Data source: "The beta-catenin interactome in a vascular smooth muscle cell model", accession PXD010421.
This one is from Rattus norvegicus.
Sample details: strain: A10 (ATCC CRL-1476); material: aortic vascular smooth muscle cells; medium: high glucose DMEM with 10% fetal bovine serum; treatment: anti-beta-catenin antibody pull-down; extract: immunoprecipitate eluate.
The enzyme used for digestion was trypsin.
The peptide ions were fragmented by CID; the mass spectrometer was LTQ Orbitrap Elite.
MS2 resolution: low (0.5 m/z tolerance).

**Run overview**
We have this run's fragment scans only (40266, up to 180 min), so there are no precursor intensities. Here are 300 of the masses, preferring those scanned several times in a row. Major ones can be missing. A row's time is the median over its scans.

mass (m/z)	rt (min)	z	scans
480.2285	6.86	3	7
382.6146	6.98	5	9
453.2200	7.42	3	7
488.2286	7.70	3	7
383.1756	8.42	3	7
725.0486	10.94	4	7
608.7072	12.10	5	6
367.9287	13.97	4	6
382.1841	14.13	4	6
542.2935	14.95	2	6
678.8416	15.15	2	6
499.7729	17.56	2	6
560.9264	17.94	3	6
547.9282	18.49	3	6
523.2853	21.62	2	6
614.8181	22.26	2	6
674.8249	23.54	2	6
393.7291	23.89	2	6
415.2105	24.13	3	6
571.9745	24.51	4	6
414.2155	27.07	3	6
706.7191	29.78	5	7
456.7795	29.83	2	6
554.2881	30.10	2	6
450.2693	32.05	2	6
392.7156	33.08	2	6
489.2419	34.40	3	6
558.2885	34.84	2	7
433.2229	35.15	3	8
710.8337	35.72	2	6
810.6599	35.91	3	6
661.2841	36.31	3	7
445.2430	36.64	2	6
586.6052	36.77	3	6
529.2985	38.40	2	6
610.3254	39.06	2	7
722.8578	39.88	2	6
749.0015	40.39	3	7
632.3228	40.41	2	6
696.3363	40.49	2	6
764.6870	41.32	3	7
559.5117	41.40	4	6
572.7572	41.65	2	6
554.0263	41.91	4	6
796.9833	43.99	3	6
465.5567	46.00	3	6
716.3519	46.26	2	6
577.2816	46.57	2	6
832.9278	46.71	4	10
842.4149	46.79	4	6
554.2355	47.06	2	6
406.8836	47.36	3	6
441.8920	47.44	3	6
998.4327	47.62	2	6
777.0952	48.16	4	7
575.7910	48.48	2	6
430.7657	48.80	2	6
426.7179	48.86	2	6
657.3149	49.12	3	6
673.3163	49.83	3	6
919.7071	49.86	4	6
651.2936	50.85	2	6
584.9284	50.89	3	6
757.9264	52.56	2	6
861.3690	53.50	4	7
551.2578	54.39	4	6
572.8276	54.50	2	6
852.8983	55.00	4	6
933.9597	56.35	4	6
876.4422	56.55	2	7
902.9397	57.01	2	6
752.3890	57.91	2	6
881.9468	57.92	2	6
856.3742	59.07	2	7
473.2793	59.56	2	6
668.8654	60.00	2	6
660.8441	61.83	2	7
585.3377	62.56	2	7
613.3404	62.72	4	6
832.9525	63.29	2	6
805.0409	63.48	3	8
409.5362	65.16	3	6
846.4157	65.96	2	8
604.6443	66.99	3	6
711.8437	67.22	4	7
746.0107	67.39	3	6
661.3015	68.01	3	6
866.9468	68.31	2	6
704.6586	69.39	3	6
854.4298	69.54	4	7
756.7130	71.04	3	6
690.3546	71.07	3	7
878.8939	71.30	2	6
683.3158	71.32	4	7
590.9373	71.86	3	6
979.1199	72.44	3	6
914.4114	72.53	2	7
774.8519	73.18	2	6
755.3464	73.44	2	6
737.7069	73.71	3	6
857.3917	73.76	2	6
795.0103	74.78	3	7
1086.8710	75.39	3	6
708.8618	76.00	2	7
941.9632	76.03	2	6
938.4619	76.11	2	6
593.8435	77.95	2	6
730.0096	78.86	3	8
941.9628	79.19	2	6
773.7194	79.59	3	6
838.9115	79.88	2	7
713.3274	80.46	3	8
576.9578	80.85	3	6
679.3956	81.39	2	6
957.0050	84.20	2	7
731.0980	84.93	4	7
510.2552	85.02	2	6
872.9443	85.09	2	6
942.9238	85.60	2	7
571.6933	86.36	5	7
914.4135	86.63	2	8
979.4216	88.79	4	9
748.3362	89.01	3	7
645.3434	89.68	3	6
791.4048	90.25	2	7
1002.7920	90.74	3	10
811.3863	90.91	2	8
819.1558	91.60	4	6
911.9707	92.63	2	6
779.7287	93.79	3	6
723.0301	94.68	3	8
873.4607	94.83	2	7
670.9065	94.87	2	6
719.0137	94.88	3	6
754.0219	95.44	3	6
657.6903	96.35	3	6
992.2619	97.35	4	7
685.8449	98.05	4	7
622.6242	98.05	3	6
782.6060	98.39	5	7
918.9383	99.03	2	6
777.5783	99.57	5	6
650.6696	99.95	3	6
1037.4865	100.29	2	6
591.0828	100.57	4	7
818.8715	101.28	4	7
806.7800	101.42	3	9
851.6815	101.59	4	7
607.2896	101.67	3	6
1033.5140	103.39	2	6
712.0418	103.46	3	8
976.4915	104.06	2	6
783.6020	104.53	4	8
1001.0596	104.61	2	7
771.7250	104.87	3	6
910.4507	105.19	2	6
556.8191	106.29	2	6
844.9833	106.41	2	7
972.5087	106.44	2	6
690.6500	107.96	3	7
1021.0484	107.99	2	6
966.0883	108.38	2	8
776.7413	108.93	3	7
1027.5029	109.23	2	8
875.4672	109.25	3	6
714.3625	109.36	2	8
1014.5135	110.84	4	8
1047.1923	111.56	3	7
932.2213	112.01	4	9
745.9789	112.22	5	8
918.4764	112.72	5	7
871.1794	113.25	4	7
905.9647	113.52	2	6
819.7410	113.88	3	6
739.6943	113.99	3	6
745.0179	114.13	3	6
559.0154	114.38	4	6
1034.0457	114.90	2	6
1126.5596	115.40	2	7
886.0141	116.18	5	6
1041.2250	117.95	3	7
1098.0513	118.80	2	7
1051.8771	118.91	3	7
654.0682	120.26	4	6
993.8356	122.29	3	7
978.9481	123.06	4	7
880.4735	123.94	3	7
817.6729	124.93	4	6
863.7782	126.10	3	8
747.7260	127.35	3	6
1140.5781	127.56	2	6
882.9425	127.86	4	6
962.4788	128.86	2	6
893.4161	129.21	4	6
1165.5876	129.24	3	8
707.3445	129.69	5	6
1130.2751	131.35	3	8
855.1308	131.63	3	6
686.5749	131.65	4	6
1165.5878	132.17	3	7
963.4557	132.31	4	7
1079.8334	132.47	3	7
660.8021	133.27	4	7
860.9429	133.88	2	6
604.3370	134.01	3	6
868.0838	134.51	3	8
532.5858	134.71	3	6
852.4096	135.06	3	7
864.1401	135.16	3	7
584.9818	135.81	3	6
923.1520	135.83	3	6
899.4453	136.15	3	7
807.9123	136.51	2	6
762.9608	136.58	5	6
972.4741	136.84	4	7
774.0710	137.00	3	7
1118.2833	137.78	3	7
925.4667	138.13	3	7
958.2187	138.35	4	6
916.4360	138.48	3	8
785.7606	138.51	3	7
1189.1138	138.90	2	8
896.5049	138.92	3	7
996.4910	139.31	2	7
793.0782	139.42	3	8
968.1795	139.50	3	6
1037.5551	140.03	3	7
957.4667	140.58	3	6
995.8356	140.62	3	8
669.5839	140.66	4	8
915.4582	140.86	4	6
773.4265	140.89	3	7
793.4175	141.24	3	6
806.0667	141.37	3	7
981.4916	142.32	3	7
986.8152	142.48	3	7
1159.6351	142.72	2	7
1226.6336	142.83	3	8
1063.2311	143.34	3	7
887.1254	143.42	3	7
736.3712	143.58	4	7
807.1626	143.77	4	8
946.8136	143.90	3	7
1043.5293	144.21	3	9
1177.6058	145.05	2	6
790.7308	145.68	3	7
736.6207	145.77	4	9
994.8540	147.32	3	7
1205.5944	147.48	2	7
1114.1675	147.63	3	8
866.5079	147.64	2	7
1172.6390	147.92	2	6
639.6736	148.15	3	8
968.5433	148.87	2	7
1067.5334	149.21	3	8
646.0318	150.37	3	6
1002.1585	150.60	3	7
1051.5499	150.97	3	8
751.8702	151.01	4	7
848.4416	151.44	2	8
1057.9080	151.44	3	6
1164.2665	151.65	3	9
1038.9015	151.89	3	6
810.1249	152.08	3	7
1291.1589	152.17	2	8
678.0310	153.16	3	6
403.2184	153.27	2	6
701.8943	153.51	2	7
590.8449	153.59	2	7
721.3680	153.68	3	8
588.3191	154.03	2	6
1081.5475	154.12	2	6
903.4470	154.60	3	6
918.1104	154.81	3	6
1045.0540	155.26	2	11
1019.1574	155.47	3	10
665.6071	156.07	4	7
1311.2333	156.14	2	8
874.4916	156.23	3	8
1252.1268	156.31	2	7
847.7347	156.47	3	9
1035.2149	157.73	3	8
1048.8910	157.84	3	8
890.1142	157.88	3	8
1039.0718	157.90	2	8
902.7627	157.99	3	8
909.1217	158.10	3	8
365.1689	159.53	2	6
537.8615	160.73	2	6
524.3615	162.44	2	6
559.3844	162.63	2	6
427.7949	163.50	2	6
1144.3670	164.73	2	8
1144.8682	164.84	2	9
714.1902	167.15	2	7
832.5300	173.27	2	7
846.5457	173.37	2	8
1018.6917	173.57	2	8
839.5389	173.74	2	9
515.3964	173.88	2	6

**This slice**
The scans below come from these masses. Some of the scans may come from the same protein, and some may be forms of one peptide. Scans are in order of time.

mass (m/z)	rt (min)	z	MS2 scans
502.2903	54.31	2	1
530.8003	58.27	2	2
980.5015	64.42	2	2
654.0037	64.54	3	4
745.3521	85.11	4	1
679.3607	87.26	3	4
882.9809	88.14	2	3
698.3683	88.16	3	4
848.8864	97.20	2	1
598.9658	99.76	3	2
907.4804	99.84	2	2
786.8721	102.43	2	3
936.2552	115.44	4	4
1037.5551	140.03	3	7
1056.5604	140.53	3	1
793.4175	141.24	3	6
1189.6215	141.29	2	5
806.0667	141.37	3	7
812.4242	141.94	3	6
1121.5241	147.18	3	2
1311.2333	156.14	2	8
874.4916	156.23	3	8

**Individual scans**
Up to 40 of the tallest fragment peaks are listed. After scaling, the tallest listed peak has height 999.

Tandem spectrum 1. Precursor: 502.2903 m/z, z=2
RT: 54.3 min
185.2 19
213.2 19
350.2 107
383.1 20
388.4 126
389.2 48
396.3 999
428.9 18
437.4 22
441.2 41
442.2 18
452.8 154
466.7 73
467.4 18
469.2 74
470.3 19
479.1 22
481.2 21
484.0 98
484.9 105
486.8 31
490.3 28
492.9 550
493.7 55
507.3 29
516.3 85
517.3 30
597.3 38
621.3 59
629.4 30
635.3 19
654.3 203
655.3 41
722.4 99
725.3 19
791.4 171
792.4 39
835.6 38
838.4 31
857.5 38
Assignment: VLHFFNVK
P(correct): 0.99
Other contenders: none found
Protein: SEC24 homolog D, COPII coat complex component (ENSRNOG00000070921, A0A8I6AII2)
Peak labels: {"350.2": "b3", "396.3": "y6(2+)", "452.8": "y7(2+)", "490.3": "y4-NH3", "492.9": "p-H2O(2+)", "507.3": "y4", "654.3": "y5", "655.3": "y5 M+1", "791.4": "y6", "792.4": "y6 M+1", "857.5": "b7"}

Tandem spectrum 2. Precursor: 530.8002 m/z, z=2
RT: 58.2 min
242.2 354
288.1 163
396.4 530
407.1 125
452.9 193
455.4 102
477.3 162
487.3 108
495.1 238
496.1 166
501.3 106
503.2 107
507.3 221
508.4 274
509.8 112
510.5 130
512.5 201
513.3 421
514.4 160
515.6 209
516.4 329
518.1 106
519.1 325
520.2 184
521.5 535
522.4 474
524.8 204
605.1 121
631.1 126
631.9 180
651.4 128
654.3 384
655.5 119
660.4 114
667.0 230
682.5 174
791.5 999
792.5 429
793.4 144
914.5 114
Relative to scan 1, the neutral mass is about 57.02 Da heavier. Shared peaks include that scan's y4, y5, y6, y6(2+) and y7(2+). Moved by the same mass: that scan's b3 to 407.1, b7 to 914.5.
Assignment: [Carbamidomethyl]-VLHFFNVK
P(correct): 0.80
Other contenders: none found
Protein: SEC24 homolog D, COPII coat complex component (ENSRNOG00000070921, A0A8I6AII2), if the peptide is right
Peak labels: {"242.2": "a2", "396.4": "y6(2+)", "407.1": "b3", "452.9": "y7(2+)", "507.3": "y4", "521.5": "p-H2O(2+)", "654.3": "y5", "655.5": "y5 M+1", "791.5": "y6", "792.5": "y6 M+1", "914.5": "b7"}

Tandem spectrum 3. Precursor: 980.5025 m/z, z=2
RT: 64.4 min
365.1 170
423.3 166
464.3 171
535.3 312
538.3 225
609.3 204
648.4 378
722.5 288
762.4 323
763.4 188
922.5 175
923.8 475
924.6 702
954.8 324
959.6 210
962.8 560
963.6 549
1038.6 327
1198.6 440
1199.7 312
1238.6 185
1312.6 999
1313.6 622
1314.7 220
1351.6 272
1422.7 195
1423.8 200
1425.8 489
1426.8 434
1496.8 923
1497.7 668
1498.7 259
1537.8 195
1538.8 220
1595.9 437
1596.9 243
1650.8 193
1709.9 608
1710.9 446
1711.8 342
Assignment: IHNVALNC[Carbamidomethyl]STQLADLYK
P(correct): 0.99
Other contenders: none found
Protein: SEC24 homolog D, COPII coat complex component (ENSRNOG00000070921, A0A8I6AII2)
Peak labels: {"365.1": "b3", "423.3": "y3", "464.3": "b4", "535.3": "b5", "538.3": "y4", "609.3": "y5", "648.4": "b6", "722.5": "y6", "762.4": "b7", "763.4": "b7 M+1", "922.5": "b8", "923.8": "y16(2+)", "1038.6": "y9", "1198.6": "y10", "1199.7": "y10 M+1", "1238.6": "b11", "1312.6": "y11", "1313.6": "y11 M+1", "1351.6": "b12", "1422.7": "b13", "1423.8": "b13 M+1", "1425.8": "y12", "1426.8": "y12 M+1", "1496.8": "y13", "1497.7": "y13 M+1", "1537.8": "b14", "1538.8": "b14 M+1", "1595.9": "y14", "1596.9": "y14 M+1", "1650.8": "b15", "1709.9": "y15", "1710.9": "y15 M+1"}

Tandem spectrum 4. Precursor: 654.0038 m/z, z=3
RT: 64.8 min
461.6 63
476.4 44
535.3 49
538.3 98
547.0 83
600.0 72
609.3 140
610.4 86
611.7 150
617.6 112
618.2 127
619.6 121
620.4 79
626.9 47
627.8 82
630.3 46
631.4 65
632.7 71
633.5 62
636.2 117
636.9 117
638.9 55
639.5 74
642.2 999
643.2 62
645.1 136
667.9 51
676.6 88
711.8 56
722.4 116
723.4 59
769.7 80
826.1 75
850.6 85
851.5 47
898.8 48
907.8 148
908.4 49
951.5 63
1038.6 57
The same neutral mass as scan 3, at another charge and at about the same time. Shared peaks include scan 3's b5, y4, y5, y6 and y9.
Assignment: IHNVALNC[Carbamidomethyl]STQLADLYK
P(correct): 0.99
Other contenders: none found
Protein: SEC24 homolog D, COPII coat complex component (ENSRNOG00000070921, A0A8I6AII2)
Peak labels: {"476.4": "y8(2+)", "535.3": "b5", "538.3": "y4", "547.0": "b10-H2O(2+)", "600.0": "y10(2+)", "609.3": "y5", "631.4": "b6-NH3", "676.6": "b12(2+)", "711.8": "b13(2+)", "722.4": "y6", "723.4": "y6 M+1", "769.7": "b14(2+)", "826.1": "b15(2+)", "850.6": "y7", "851.5": "y7 M+1", "907.8": "b16(2+)", "951.5": "y8", "1038.6": "y9"}

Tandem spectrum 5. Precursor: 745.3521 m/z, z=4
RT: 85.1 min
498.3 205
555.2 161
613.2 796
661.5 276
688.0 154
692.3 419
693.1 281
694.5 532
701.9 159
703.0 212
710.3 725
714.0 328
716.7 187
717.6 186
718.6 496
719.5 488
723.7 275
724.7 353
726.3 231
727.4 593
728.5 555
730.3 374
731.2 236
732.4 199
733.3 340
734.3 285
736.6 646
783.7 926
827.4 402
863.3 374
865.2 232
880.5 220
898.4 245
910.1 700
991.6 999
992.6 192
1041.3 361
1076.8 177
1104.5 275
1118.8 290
Assignment: no peptide assigned

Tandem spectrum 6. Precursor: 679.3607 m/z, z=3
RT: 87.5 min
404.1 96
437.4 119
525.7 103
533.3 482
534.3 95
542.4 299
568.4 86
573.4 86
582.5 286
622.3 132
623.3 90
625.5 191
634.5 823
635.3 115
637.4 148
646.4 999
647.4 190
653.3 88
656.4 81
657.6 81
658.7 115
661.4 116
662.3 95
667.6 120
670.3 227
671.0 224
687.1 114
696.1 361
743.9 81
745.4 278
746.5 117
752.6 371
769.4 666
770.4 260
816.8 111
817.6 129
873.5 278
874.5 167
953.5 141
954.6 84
Assignment: KLDPDSIPSPIQVIENDR
P(correct): 0.99
Other contenders: none found
Protein: SEC24 homolog D, COPII coat complex component (ENSRNOG00000070921, A0A8I6AII2)
Peak labels: {"404.1": "y3", "437.4": "y7(2+)", "525.7": "b10(2+)", "533.3": "y4", "534.3": "y4 M+1", "542.4": "y9(2+)", "573.4": "b11-H2O(2+)", "582.5": "b11(2+)", "634.5": "y11(2+)", "646.4": "y5 or b12(2+)", "656.4": "b6", "696.1": "b13(2+)", "745.4": "y6", "746.5": "y6 M+1", "752.6": "b14(2+)", "769.4": "b7", "770.4": "b7 M+1", "873.5": "y7", "874.5": "y7 M+1", "953.5": "b9"}

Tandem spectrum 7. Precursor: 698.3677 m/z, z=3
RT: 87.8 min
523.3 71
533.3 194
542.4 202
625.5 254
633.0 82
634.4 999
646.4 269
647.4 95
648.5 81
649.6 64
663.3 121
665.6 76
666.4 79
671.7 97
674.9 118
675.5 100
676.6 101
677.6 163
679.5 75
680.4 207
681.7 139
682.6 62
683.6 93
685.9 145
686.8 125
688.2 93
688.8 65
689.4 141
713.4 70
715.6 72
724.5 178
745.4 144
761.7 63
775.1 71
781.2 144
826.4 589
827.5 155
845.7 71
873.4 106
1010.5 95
Assignment: [Carbamidomethyl]-KLDPDSIPSPIQVIENDR
P(correct): 0.25
Other contenders: KLDPD[Carbamidomethyl]SIPSPIQVIENDR 0.05; KLD[Carbamidomethyl]PDSIPSPIQVIENDR 0.05
Protein: SEC24 homolog D, COPII coat complex component (ENSRNOG00000070921, A0A8I6AII2), if the peptide is right
Peak labels (top candidate): {"533.3": "y4", "542.4": "y9(2+)", "625.5": "y11-H2O(2+)", "634.4": "y11(2+)", "646.4": "y5", "647.4": "y5 M+1", "674.9": "b12(2+)", "713.4": "b6", "724.5": "b13(2+)", "745.4": "y6", "781.2": "b14(2+)", "826.4": "b7", "827.5": "b7 M+1", "845.7": "b15(2+)", "873.4": "y7", "1010.5": "b9"}

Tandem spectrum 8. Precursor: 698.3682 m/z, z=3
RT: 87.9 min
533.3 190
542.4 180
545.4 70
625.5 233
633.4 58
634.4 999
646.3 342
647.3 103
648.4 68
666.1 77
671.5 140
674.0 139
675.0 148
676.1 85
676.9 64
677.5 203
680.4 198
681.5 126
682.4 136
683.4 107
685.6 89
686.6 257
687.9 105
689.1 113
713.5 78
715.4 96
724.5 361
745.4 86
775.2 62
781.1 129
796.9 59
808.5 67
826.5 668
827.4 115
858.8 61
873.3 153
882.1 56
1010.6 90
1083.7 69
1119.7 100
Assignment: [Carbamidomethyl]-KLDPDSIPSPIQVIENDR
P(correct): 0.25
Other contenders: KLDPD[Carbamidomethyl]SIPSPIQVIENDR 0.05; KLD[Carbamidomethyl]PDSIPSPIQVIENDR 0.05
Protein: SEC24 homolog D, COPII coat complex component (ENSRNOG00000070921, A0A8I6AII2), if the peptide is right
Peak labels (top candidate): {"533.3": "y4", "542.4": "y9(2+)", "545.4": "b10-H2O(2+)", "625.5": "y11-H2O(2+)", "634.4": "y11(2+)", "646.3": "y5", "647.3": "y5 M+1", "666.1": "b12-H2O(2+)", "675.0": "b12(2+)", "713.5": "b6", "715.4": "b13-H2O(2+)", "724.5": "b13(2+)", "745.4": "y6", "781.1": "b14(2+)", "808.5": "b7-H2O", "826.5": "b7", "827.4": "b7 M+1", "1010.6": "b9", "1083.7": "y9"}

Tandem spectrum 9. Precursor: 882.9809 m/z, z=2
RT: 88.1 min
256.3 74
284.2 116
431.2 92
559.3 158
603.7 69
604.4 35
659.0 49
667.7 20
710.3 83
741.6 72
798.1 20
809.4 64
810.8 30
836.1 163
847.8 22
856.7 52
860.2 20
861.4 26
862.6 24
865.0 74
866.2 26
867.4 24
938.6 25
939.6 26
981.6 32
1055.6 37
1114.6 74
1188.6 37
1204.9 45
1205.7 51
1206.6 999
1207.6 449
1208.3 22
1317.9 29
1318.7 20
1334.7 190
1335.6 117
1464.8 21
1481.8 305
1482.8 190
Assignment: [Carbamidomethyl]-ILFQPQTAVYESLAK
P(correct): 0.80
Other contenders: none found
Protein: SEC24 homolog D, COPII coat complex component (ENSRNOG00000070921, A0A8I6AII2), if the peptide is right
Peak labels: {"256.3": "a2", "284.2": "b2", "431.2": "b3", "559.3": "b4", "603.7": "y11(2+)", "659.0": "y12-H2O(2+)", "710.3": "y6", "741.6": "y13(2+)", "809.4": "y7", "938.6": "b8-H2O", "939.6": "b8-NH3", "981.6": "y9", "1055.6": "b9", "1188.6": "y11-H2O", "1206.6": "y11", "1207.6": "y11 M+1", "1334.7": "y12", "1335.6": "y12 M+1", "1464.8": "y13-NH3", "1481.8": "y13", "1482.8": "y13 M+1"}

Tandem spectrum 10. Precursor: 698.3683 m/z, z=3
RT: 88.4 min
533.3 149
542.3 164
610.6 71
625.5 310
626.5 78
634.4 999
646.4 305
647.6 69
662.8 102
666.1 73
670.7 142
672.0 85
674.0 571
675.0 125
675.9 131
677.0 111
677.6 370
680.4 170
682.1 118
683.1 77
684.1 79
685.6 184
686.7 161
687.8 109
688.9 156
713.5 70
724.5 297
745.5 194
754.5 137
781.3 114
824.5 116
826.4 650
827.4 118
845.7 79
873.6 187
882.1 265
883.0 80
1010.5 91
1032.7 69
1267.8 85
Compared with scan 6, the neutral mass is about 57.02 Da heavier. Shared peaks include that scan's y4, y6, y7, y9(2+) and y11(2+). Moved by the same mass, divided by the ion's charge: that scan's b6 to 713.5, b7 to 826.4, b9 to 1010.5, b13(2+) to 724.5, b14(2+) to 781.3.
Assignment: [Carbamidomethyl]-KLDPDSIPSPIQVIENDR
P(correct): 0.55
Other contenders: KLD[Carbamidomethyl]PDSIPSPIQVIENDR 0.10; KLDPD[Carbamidomethyl]SIPSPIQVIENDR 0.10
Protein: SEC24 homolog D, COPII coat complex component (ENSRNOG00000070921, A0A8I6AII2), if the peptide is right
Peak labels (top candidate): {"533.3": "y4", "542.3": "y9(2+)", "625.5": "y11-H2O(2+)", "634.4": "y11(2+)", "646.4": "y5", "647.6": "y5 M+1", "666.1": "b12-H2O(2+)", "682.1": "y12-H2O(2+)", "713.5": "b6", "724.5": "b13(2+)", "745.5": "y6", "781.3": "b14(2+)", "826.4": "b7", "827.4": "b7 M+1", "845.7": "b15(2+)", "873.6": "y7", "1010.5": "b9", "1267.8": "y11"}

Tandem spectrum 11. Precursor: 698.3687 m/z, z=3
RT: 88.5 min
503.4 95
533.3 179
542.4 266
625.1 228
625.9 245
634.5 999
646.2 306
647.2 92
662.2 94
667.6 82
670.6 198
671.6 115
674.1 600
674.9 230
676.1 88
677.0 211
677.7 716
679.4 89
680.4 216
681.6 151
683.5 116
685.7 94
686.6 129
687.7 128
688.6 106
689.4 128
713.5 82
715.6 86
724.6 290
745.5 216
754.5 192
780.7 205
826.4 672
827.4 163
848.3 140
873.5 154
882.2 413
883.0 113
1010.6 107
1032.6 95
Assignment: [Carbamidomethyl]-KLDPDSIPSPIQVIENDR
P(correct): 0.25
Other contenders: none found
Protein: SEC24 homolog D, COPII coat complex component (ENSRNOG00000070921, A0A8I6AII2), if the peptide is right
Peak labels: {"533.3": "y4", "542.4": "y9(2+)", "634.5": "y11(2+)", "646.2": "y5", "647.2": "y5 M+1", "713.5": "b6", "724.6": "b13(2+)", "745.5": "y6", "826.4": "b7", "827.4": "b7 M+1", "873.5": "y7", "1010.6": "b9"}

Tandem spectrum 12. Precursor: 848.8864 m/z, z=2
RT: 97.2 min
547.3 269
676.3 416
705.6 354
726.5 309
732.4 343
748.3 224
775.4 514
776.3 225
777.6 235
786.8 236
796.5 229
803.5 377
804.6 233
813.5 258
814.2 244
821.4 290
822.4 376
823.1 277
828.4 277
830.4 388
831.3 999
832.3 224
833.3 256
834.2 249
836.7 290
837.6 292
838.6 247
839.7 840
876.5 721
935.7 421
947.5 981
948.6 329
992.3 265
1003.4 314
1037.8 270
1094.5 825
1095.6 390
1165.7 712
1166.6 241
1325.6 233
Assignment: AGVGSC[Carbamidomethyl]AFATVEDYLH
P(correct): 0.99
Other contenders: none found
Protein: RAN binding protein 9 (Ranbp9, A0A8I5Y176)
Peak labels: {"547.3": "y4", "676.3": "y5", "775.4": "y6", "776.3": "y6 M+1", "813.5": "y15(2+)", "821.4": "b9", "839.7": "p-H2O(2+)", "876.5": "y7", "947.5": "y8", "948.6": "y8 M+1", "1094.5": "y9", "1095.6": "y9 M+1", "1165.7": "y10", "1166.6": "y10 M+1", "1325.6": "y11"}

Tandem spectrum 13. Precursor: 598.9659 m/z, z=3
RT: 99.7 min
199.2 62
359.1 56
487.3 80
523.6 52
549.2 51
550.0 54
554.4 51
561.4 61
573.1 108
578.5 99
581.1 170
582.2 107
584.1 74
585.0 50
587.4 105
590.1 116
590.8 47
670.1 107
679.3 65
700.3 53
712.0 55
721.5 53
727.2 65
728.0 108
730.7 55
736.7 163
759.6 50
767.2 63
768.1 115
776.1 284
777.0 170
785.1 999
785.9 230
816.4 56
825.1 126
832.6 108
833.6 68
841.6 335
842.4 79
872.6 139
Assignment: LLDDNGNIAEELSILK with a calcium ion in place of two protons (+37.947 Da) (unlocalised)
P(correct): 0.40
Other contenders: none found
Protein: Selenoprotein F (Selenof, Q923V8), if the peptide is right
Peak labels: {"199.2": "a2", "670.1": "y12(2+)", "712.0": "b13(2+)", "727.2": "y13(2+)", "776.1": "y14-H2O(2+)", "785.1": "y14(2+)", "825.1": "b15(2+)", "832.6": "y15-H2O(2+)", "841.6": "y15(2+)"}

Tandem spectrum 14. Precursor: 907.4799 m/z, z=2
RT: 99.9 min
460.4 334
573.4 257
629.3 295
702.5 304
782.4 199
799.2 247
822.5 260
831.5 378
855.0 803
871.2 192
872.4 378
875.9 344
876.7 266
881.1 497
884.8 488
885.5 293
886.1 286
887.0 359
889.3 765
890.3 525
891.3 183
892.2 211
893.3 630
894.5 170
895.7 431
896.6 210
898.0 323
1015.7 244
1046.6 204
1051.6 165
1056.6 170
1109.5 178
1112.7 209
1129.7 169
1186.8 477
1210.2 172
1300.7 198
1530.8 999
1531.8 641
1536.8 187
Assignment: [Carbamidomethyl]-LLDDNGNIAEELSILK
P(correct): 0.50
Other contenders: none found
Protein: Selenoprotein F (Selenof, Q923V8), if the peptide is right
Peak labels: {"460.4": "y4", "573.4": "y5", "702.5": "y6", "782.4": "b7-NH3", "822.5": "y15(2+)", "831.5": "y7", "885.5": "y8-NH3", "894.5": "b8-H2O", "1015.7": "y9", "1112.7": "y10-NH3 or b10", "1129.7": "y10", "1186.8": "y11", "1300.7": "y12", "1530.8": "y14", "1531.8": "y14 M+1", "1536.8": "b14-H2O"}

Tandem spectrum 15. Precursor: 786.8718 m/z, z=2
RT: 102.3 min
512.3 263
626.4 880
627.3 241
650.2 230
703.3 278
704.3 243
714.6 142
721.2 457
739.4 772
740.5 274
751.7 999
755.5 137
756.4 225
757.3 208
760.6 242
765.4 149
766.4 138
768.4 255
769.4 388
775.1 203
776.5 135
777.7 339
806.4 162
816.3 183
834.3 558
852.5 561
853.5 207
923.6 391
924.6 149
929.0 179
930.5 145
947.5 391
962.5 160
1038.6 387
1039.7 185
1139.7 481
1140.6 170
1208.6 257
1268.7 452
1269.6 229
Assignment: [Carbamidomethyl]-SC[Carbamidomethyl]ETDALINFFAK
P(correct): 0.70
Other contenders: none found
Protein: SEC24 homolog D, COPII coat complex component (ENSRNOG00000070921, A0A8I6AII2), if the peptide is right
Peak labels: {"512.3": "y4", "626.4": "y5", "627.3": "y5 M+1", "650.2": "b5", "703.3": "b6-H2O", "721.2": "b6", "739.4": "y6", "740.5": "y6 M+1", "777.7": "p-H2O(2+)", "806.4": "a7", "816.3": "b7-H2O", "834.3": "b7", "852.5": "y7", "853.5": "y7 M+1", "923.6": "y8", "924.6": "y8 M+1", "947.5": "b8", "1038.6": "y9", "1039.7": "y9 M+1", "1139.7": "y10", "1140.6": "y10 M+1", "1208.6": "b10", "1268.7": "y11", "1269.6": "y11 M+1"}

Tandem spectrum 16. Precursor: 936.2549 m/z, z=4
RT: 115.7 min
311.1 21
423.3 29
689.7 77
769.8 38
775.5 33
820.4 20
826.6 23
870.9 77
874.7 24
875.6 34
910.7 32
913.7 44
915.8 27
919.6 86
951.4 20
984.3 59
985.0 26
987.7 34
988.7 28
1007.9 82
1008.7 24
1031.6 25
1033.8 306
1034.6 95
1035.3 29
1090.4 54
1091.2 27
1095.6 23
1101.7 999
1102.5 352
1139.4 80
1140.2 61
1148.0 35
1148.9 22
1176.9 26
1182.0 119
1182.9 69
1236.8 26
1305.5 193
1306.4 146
Assignment: QAQIPLAAVIKPFADIPSNETPLYLVNHGESGPVR
P(correct): 0.90
Other contenders: none found
Protein: SEC24 homolog D, COPII coat complex component (ENSRNOG00000070921, A0A8I6AII2)
Peak labels: {"311.1": "b3-NH3", "423.3": "b4-H2O", "775.5": "b8-H2O", "874.7": "b9-H2O", "985.0": "y18(2+)", "1007.9": "y28(3+)", "1033.8": "y19(2+) or b29(3+)", "1034.6": "y10-NH3", "1090.4": "y20(2+)", "1101.7": "y31(3+)", "1182.0": "y33(3+)", "1305.5": "y24(2+)"}

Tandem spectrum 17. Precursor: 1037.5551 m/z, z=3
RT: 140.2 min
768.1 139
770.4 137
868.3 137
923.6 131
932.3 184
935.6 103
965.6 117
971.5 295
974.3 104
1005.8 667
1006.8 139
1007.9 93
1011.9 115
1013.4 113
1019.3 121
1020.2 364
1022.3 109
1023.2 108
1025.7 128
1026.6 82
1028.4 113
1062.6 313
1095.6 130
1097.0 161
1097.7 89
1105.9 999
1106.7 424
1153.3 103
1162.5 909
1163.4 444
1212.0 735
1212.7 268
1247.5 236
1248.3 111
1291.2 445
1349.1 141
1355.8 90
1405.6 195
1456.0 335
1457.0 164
Assignment: SITNDSAVLSLFQSINSTHPQLLELLNR
P(correct): 0.90
Other contenders: none found
Protein: Hepatocyte growth factor-regulated tyrosine kinase substrate (Hgs, Q9JJ50)
Peak labels: {"768.1": "y13(2+)", "770.4": "b8-H2O", "868.3": "y15(2+)", "932.3": "y16(2+)", "971.5": "b10-NH3", "1005.8": "y17(2+)", "1095.6": "y9", "1105.9": "y19(2+)", "1153.3": "y20-H2O(2+)", "1162.5": "y20(2+)", "1212.0": "y21(2+)", "1247.5": "y22(2+)", "1291.2": "y23(2+)", "1405.6": "y25(2+)", "1456.0": "y26(2+)"}

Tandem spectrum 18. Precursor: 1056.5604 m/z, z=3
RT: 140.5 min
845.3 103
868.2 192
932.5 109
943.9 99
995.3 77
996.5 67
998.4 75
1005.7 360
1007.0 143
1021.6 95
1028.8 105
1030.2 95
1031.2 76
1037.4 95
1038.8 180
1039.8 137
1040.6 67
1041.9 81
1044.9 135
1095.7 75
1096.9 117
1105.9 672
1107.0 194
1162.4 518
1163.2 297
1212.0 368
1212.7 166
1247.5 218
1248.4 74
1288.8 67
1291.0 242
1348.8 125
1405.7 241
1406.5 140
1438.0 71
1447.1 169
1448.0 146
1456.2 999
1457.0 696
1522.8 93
Assignment: unidentified

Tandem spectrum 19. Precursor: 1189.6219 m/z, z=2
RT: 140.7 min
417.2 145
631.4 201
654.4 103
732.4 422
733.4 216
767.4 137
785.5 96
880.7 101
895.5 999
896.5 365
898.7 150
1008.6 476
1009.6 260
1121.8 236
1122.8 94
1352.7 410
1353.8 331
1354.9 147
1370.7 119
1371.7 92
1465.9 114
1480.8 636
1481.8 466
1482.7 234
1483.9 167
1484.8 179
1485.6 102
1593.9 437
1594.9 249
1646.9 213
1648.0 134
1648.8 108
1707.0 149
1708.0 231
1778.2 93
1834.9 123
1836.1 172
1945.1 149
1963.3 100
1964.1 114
Assignment: LSEDVGALIQC[Carbamidomethyl]ALLYTTIGGQR
P(correct): 0.99
Other contenders: none found
Protein: SEC24 homolog D, COPII coat complex component (ENSRNOG00000070921, A0A8I6AII2)
Peak labels: {"417.2": "y4 or a4", "631.4": "y6", "654.4": "b7-H2O", "732.4": "y7", "733.4": "y7 M+1", "767.4": "b8-H2O", "785.5": "b8", "880.7": "y16-H2O(2+) or b9-H2O", "895.5": "y8", "896.5": "y8 M+1", "1008.6": "y9", "1121.8": "y10", "1122.8": "y10 M+1", "1352.7": "y12", "1353.8": "y12 M+1", "1370.7": "b13", "1371.7": "b13 M+1", "1465.9": "b14-H2O", "1480.8": "y13", "1481.8": "y13 M+1", "1593.9": "y14", "1594.9": "y14 M+1", "1646.9": "b15", "1648.0": "b15 M+1", "1707.0": "y15", "1834.9": "y17", "1836.1": "y17 M+1", "1945.1": "b18-NH3"}

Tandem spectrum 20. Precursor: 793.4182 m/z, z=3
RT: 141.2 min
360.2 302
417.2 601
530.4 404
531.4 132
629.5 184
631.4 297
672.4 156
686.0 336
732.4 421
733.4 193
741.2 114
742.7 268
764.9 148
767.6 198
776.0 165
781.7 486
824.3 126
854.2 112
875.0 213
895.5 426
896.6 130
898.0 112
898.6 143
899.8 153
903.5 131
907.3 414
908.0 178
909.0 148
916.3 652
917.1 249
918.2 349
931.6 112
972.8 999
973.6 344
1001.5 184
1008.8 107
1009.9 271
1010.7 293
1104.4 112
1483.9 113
The same neutral mass as scan 19, at another charge and at about the same time. Recurring here: that scan's y6, y7 and y8.
Assignment: LSEDVGALIQC[Carbamidomethyl]ALLYTTIGGQR
P(correct): 0.90
Other contenders: none found
Protein: SEC24 homolog D, COPII coat complex component (ENSRNOG00000070921, A0A8I6AII2)
Peak labels: {"360.2": "y3", "417.2": "y4", "530.4": "y5", "531.4": "y5 M+1", "629.5": "b12(2+)", "631.4": "y6", "672.4": "b7", "686.0": "b13(2+)", "732.4": "y7", "733.4": "y7 M+1", "741.2": "y13(2+)", "742.7": "b14(2+)", "824.3": "b15(2+)", "854.2": "y15(2+)", "895.5": "y8", "896.6": "y8 M+1", "898.6": "b9", "916.3": "b17-H2O(2+)", "918.2": "y17(2+)", "972.8": "b18-H2O(2+)", "1001.5": "b19-H2O(2+) or b19-NH3(2+)", "1009.9": "b19(2+)", "1483.9": "b14"}

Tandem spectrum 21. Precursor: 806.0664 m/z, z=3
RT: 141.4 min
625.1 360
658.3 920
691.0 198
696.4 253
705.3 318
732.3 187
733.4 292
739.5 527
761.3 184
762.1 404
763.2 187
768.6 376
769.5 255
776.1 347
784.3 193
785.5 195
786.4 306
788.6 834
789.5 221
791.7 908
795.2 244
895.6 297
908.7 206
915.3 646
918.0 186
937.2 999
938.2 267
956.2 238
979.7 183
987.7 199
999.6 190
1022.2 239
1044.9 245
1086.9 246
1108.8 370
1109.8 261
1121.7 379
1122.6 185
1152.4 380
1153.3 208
Assignment: no reliable match

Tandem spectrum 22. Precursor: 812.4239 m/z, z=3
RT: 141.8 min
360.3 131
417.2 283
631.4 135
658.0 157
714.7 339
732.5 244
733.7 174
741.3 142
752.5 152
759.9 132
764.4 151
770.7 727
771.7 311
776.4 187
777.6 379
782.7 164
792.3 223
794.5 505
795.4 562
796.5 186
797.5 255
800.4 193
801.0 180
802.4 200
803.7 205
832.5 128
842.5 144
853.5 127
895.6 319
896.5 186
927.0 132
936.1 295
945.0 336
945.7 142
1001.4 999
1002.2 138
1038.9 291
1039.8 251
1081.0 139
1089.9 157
Assignment: [Carbamidomethyl]-LSEDVGALIQC[Carbamidomethyl]ALLYTTIGGQR
P(correct): 0.35
Other contenders: none found
Protein: SEC24 homolog D, COPII coat complex component (ENSRNOG00000070921, A0A8I6AII2), if the peptide is right
Peak labels: {"360.3": "y3", "417.2": "y4", "631.4": "y6", "658.0": "b12(2+)", "714.7": "b13(2+)", "732.5": "y7", "741.3": "y13(2+)", "770.7": "b14(2+)", "797.5": "y14(2+)", "842.5": "b8", "895.6": "y8", "896.5": "y8 M+1", "1001.4": "b18-H2O(2+)", "1038.9": "b19(2+)", "1089.9": "y20(2+)"}

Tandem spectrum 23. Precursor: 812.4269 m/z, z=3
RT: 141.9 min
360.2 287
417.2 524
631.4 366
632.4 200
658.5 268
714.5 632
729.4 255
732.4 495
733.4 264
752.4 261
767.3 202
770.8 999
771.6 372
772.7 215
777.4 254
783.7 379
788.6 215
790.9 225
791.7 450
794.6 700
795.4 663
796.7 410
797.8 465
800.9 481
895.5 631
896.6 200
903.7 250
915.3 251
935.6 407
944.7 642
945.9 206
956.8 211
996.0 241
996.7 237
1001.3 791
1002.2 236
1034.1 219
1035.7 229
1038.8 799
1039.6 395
Assignment: [Carbamidomethyl]-LSEDVGALIQC[Carbamidomethyl]ALLYTTIGGQR
P(correct): 0.40
Other contenders: none found
Protein: SEC24 homolog D, COPII coat complex component (ENSRNOG00000070921, A0A8I6AII2), if the peptide is right
Peak labels: {"360.2": "y3", "417.2": "y4", "631.4": "y6", "632.4": "y6 M+1", "714.5": "b13(2+)", "729.4": "b7", "732.4": "y7", "733.4": "y7 M+1", "770.8": "b14(2+)", "788.6": "y14-H2O(2+)", "797.8": "y14(2+)", "895.5": "y8", "896.6": "y8 M+1", "944.7": "b17-H2O(2+)", "1001.3": "b18-H2O(2+)", "1038.8": "b19(2+)"}

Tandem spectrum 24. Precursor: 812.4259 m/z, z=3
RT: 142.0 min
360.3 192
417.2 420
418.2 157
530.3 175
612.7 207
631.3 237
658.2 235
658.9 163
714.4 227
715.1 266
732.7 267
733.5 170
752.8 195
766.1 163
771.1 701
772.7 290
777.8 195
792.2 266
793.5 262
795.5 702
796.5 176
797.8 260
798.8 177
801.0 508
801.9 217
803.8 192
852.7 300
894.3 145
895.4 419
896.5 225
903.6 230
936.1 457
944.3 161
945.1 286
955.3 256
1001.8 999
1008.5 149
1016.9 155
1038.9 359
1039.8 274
Assignment: [Carbamidomethyl]-LSEDVGALIQC[Carbamidomethyl]ALLYTTIGGQR
P(correct): 0.30
Other contenders: none found
Protein: SEC24 homolog D, COPII coat complex component (ENSRNOG00000070921, A0A8I6AII2), if the peptide is right
Peak labels: {"360.3": "y3", "417.2": "y4", "418.2": "y4 M+1", "530.3": "y5", "631.3": "y6", "658.2": "b6", "714.4": "b13(2+) or y7-H2O", "771.1": "b14(2+)", "797.8": "y14(2+)", "852.7": "b15(2+)", "895.4": "y8", "896.5": "y8 M+1", "955.3": "b9", "1008.5": "y9", "1038.9": "b19(2+)"}

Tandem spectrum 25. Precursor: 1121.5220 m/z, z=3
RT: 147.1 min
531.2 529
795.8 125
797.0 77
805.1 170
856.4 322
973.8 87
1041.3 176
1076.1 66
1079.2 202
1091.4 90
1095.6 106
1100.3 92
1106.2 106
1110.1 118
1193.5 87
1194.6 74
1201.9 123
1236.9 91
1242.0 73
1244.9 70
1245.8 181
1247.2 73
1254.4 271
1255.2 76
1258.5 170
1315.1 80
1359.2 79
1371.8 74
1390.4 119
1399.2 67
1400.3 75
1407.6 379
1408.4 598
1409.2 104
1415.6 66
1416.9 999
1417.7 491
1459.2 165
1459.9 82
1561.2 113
Assignment: ELGFSSNLLC[Carbamidomethyl]SSC[Carbamidomethyl]DLLGQFNLLPLDPVC[Carbamidomethyl]R plus a calcium ion in place of two protons (+37.947 Da), site not determined
P(correct): 0.40
Other contenders: none found
Protein: Selenoprotein F (Selenof, Q923V8), if the peptide is right
Peak labels: {"531.2": "y4", "795.8": "b14-H2O(2+)", "805.1": "b14(2+)", "856.4": "y7", "1201.9": "y20(2+)", "1254.4": "b22(2+)", "1258.5": "y21(2+)", "1315.1": "y22(2+)", "1359.2": "b24(2+)", "1371.8": "y23(2+)", "1407.6": "b25-H2O(2+)", "1415.6": "y24(2+)", "1416.9": "b25(2+)", "1459.2": "y25(2+)", "1561.2": "y27(2+)"}

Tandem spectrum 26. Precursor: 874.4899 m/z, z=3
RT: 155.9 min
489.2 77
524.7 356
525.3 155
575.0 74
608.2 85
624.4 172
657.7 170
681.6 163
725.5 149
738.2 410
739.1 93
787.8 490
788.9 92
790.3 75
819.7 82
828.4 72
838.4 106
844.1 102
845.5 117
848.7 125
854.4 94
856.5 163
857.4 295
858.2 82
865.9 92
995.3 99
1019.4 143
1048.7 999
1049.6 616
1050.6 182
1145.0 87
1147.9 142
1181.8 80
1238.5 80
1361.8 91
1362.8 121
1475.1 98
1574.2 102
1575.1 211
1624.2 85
Assignment: LFPSQFVDVASLGLVPLLTGGSLYK
P(correct): 0.90
Other contenders: none found
Protein: SEC24 homolog D, COPII coat complex component (ENSRNOG00000070921, A0A8I6AII2)
Peak labels: {"524.7": "y10(2+)", "624.4": "y6", "681.6": "b13(2+)", "725.5": "y7", "738.2": "b14(2+)", "787.8": "b15(2+)", "819.7": "b7", "838.4": "y8", "1019.4": "b20-H2O(2+)", "1048.7": "y10", "1049.6": "y10 M+1", "1147.9": "y11 or b23-H2O(2+)", "1238.5": "b24(2+)", "1361.8": "b13", "1475.1": "b14"}

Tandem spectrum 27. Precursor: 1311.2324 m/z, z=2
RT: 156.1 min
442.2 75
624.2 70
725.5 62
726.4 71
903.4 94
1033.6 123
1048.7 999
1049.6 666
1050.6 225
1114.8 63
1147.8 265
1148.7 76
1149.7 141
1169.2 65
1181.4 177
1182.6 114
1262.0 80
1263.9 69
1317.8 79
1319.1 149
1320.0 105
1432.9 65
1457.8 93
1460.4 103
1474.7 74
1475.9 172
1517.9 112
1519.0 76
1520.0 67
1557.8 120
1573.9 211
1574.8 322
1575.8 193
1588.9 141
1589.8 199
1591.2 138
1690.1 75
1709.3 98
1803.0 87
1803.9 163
The same neutral mass as scan 26, in a different charge state and at about the same time. Recurring here: scan 26's b14, y6, y7 and y10.
Assignment: LFPSQFVDVASLGLVPLLTGGSLYK
P(correct): 0.90
Other contenders: none found
Protein: SEC24 homolog D, COPII coat complex component (ENSRNOG00000070921, A0A8I6AII2)
Peak labels: {"624.2": "y6", "725.5": "y7", "1033.6": "b9", "1048.7": "y10", "1049.6": "y10 M+1", "1147.8": "y11", "1148.7": "y11 M+1", "1181.4": "y23(2+)", "1317.8": "y13", "1457.8": "b14-NH3", "1474.7": "b14", "1517.9": "y15", "1519.0": "y15 M+1", "1573.9": "b15", "1588.9": "y16", "1803.0": "y18"}

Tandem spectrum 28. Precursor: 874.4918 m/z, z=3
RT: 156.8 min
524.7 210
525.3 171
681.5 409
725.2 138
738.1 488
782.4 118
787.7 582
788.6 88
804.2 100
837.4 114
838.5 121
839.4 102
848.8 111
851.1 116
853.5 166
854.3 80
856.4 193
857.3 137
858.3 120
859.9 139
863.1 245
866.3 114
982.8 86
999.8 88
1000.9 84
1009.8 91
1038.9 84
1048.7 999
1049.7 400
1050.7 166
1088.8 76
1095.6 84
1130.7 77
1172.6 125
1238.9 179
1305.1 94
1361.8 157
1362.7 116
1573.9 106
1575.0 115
The same neutral mass as scan 27, at another charge. Shared peaks include scan 27's b15, y7 and y10.
Assignment: LFPSQFVDVASLGLVPLLTGGSLYK
P(correct): 0.90
Other contenders: none found
Protein: SEC24 homolog D, COPII coat complex component (ENSRNOG00000070921, A0A8I6AII2)
Peak labels: {"681.5": "b13(2+)", "725.2": "y7", "738.1": "b14(2+)", "787.7": "b15(2+)", "838.5": "y8", "999.8": "b19(2+)", "1048.7": "y10", "1049.7": "y10 M+1", "1130.7": "y11-NH3", "1361.8": "b13", "1362.7": "b13 M+1", "1573.9": "b15", "1575.0": "b15 M+1"}

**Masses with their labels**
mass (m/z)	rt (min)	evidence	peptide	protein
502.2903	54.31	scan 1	VLHFFNVK	SEC24 homolog D, COPII coat complex component (A0A8I6AII2)
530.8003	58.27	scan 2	[Carbamidomethyl]-VLHFFNVK (uncertain)	SEC24 homolog D, COPII coat complex component (A0A8I6AII2), if the peptide is right
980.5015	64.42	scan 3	IHNVALNC[Carbamidomethyl]STQLADLYK	SEC24 homolog D, COPII coat complex component (A0A8I6AII2)
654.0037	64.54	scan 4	IHNVALNC[Carbamidomethyl]STQLADLYK	SEC24 homolog D, COPII coat complex component (A0A8I6AII2)
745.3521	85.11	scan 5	not assigned	-
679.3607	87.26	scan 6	KLDPDSIPSPIQVIENDR	SEC24 homolog D, COPII coat complex component (A0A8I6AII2)
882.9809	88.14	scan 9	[Carbamidomethyl]-ILFQPQTAVYESLAK (uncertain)	SEC24 homolog D, COPII coat complex component (A0A8I6AII2), if the peptide is right
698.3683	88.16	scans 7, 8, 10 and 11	[Carbamidomethyl]-KLDPDSIPSPIQVIENDR (uncertain)	SEC24 homolog D, COPII coat complex component (A0A8I6AII2), if the peptide is right
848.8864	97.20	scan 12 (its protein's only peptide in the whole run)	AGVGSC[Carbamidomethyl]AFATVEDYLH	Ranbp9 (rests on one peptide)
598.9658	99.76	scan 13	LLDDNGNIAEELSILK plus a calcium ion in place of two protons (+37.947 Da), site not determined (only a guess)	Selenof, if the peptide is right
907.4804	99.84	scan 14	[Carbamidomethyl]-LLDDNGNIAEELSILK (uncertain)	Selenof, if the peptide is right
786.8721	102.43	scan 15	[Carbamidomethyl]-SC[Carbamidomethyl]ETDALINFFAK (uncertain)	SEC24 homolog D, COPII coat complex component (A0A8I6AII2), if the peptide is right
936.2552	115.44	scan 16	QAQIPLAAVIKPFADIPSNETPLYLVNHGESGPVR	SEC24 homolog D, COPII coat complex component (A0A8I6AII2)
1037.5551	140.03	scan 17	SITNDSAVLSLFQSINSTHPQLLELLNR	Hgs
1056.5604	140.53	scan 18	not assigned	-
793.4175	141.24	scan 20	LSEDVGALIQC[Carbamidomethyl]ALLYTTIGGQR	SEC24 homolog D, COPII coat complex component (A0A8I6AII2)
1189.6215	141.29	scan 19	LSEDVGALIQC[Carbamidomethyl]ALLYTTIGGQR	SEC24 homolog D, COPII coat complex component (A0A8I6AII2)
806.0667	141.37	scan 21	not assigned	-
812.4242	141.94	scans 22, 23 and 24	[Carbamidomethyl]-LSEDVGALIQC[Carbamidomethyl]ALLYTTIGGQR (only a guess)	SEC24 homolog D, COPII coat complex component (A0A8I6AII2), if the peptide is right
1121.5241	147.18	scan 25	ELGFSSNLLC[Carbamidomethyl]SSC[Carbamidomethyl]DLLGQFNLLPLDPVC[Carbamidomethyl]R with a calcium ion in place of two protons (+37.947 Da) (unlocalised) (only a guess)	Selenof, if the peptide is right
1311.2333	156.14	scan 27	LFPSQFVDVASLGLVPLLTGGSLYK	SEC24 homolog D, COPII coat complex component (A0A8I6AII2)
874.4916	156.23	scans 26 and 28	LFPSQFVDVASLGLVPLLTGGSLYK	SEC24 homolog D, COPII coat complex component (A0A8I6AII2)

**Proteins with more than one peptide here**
- Scans 1, 3, 4, 6, 16, 19, 20, 26, 27 and 28: 6 peptides of SEC24 homolog D, COPII coat complex component (ENSRNOG00000070921, A0A8I6AII2). These scans cover residues 278-295, 348-382, 513-520, 656-680, 757-778 and 782-798 of its 1052 residues. Scans 2, 7, 8, 9, 10, 11, 15, 22, 23 and 24 may belong here too.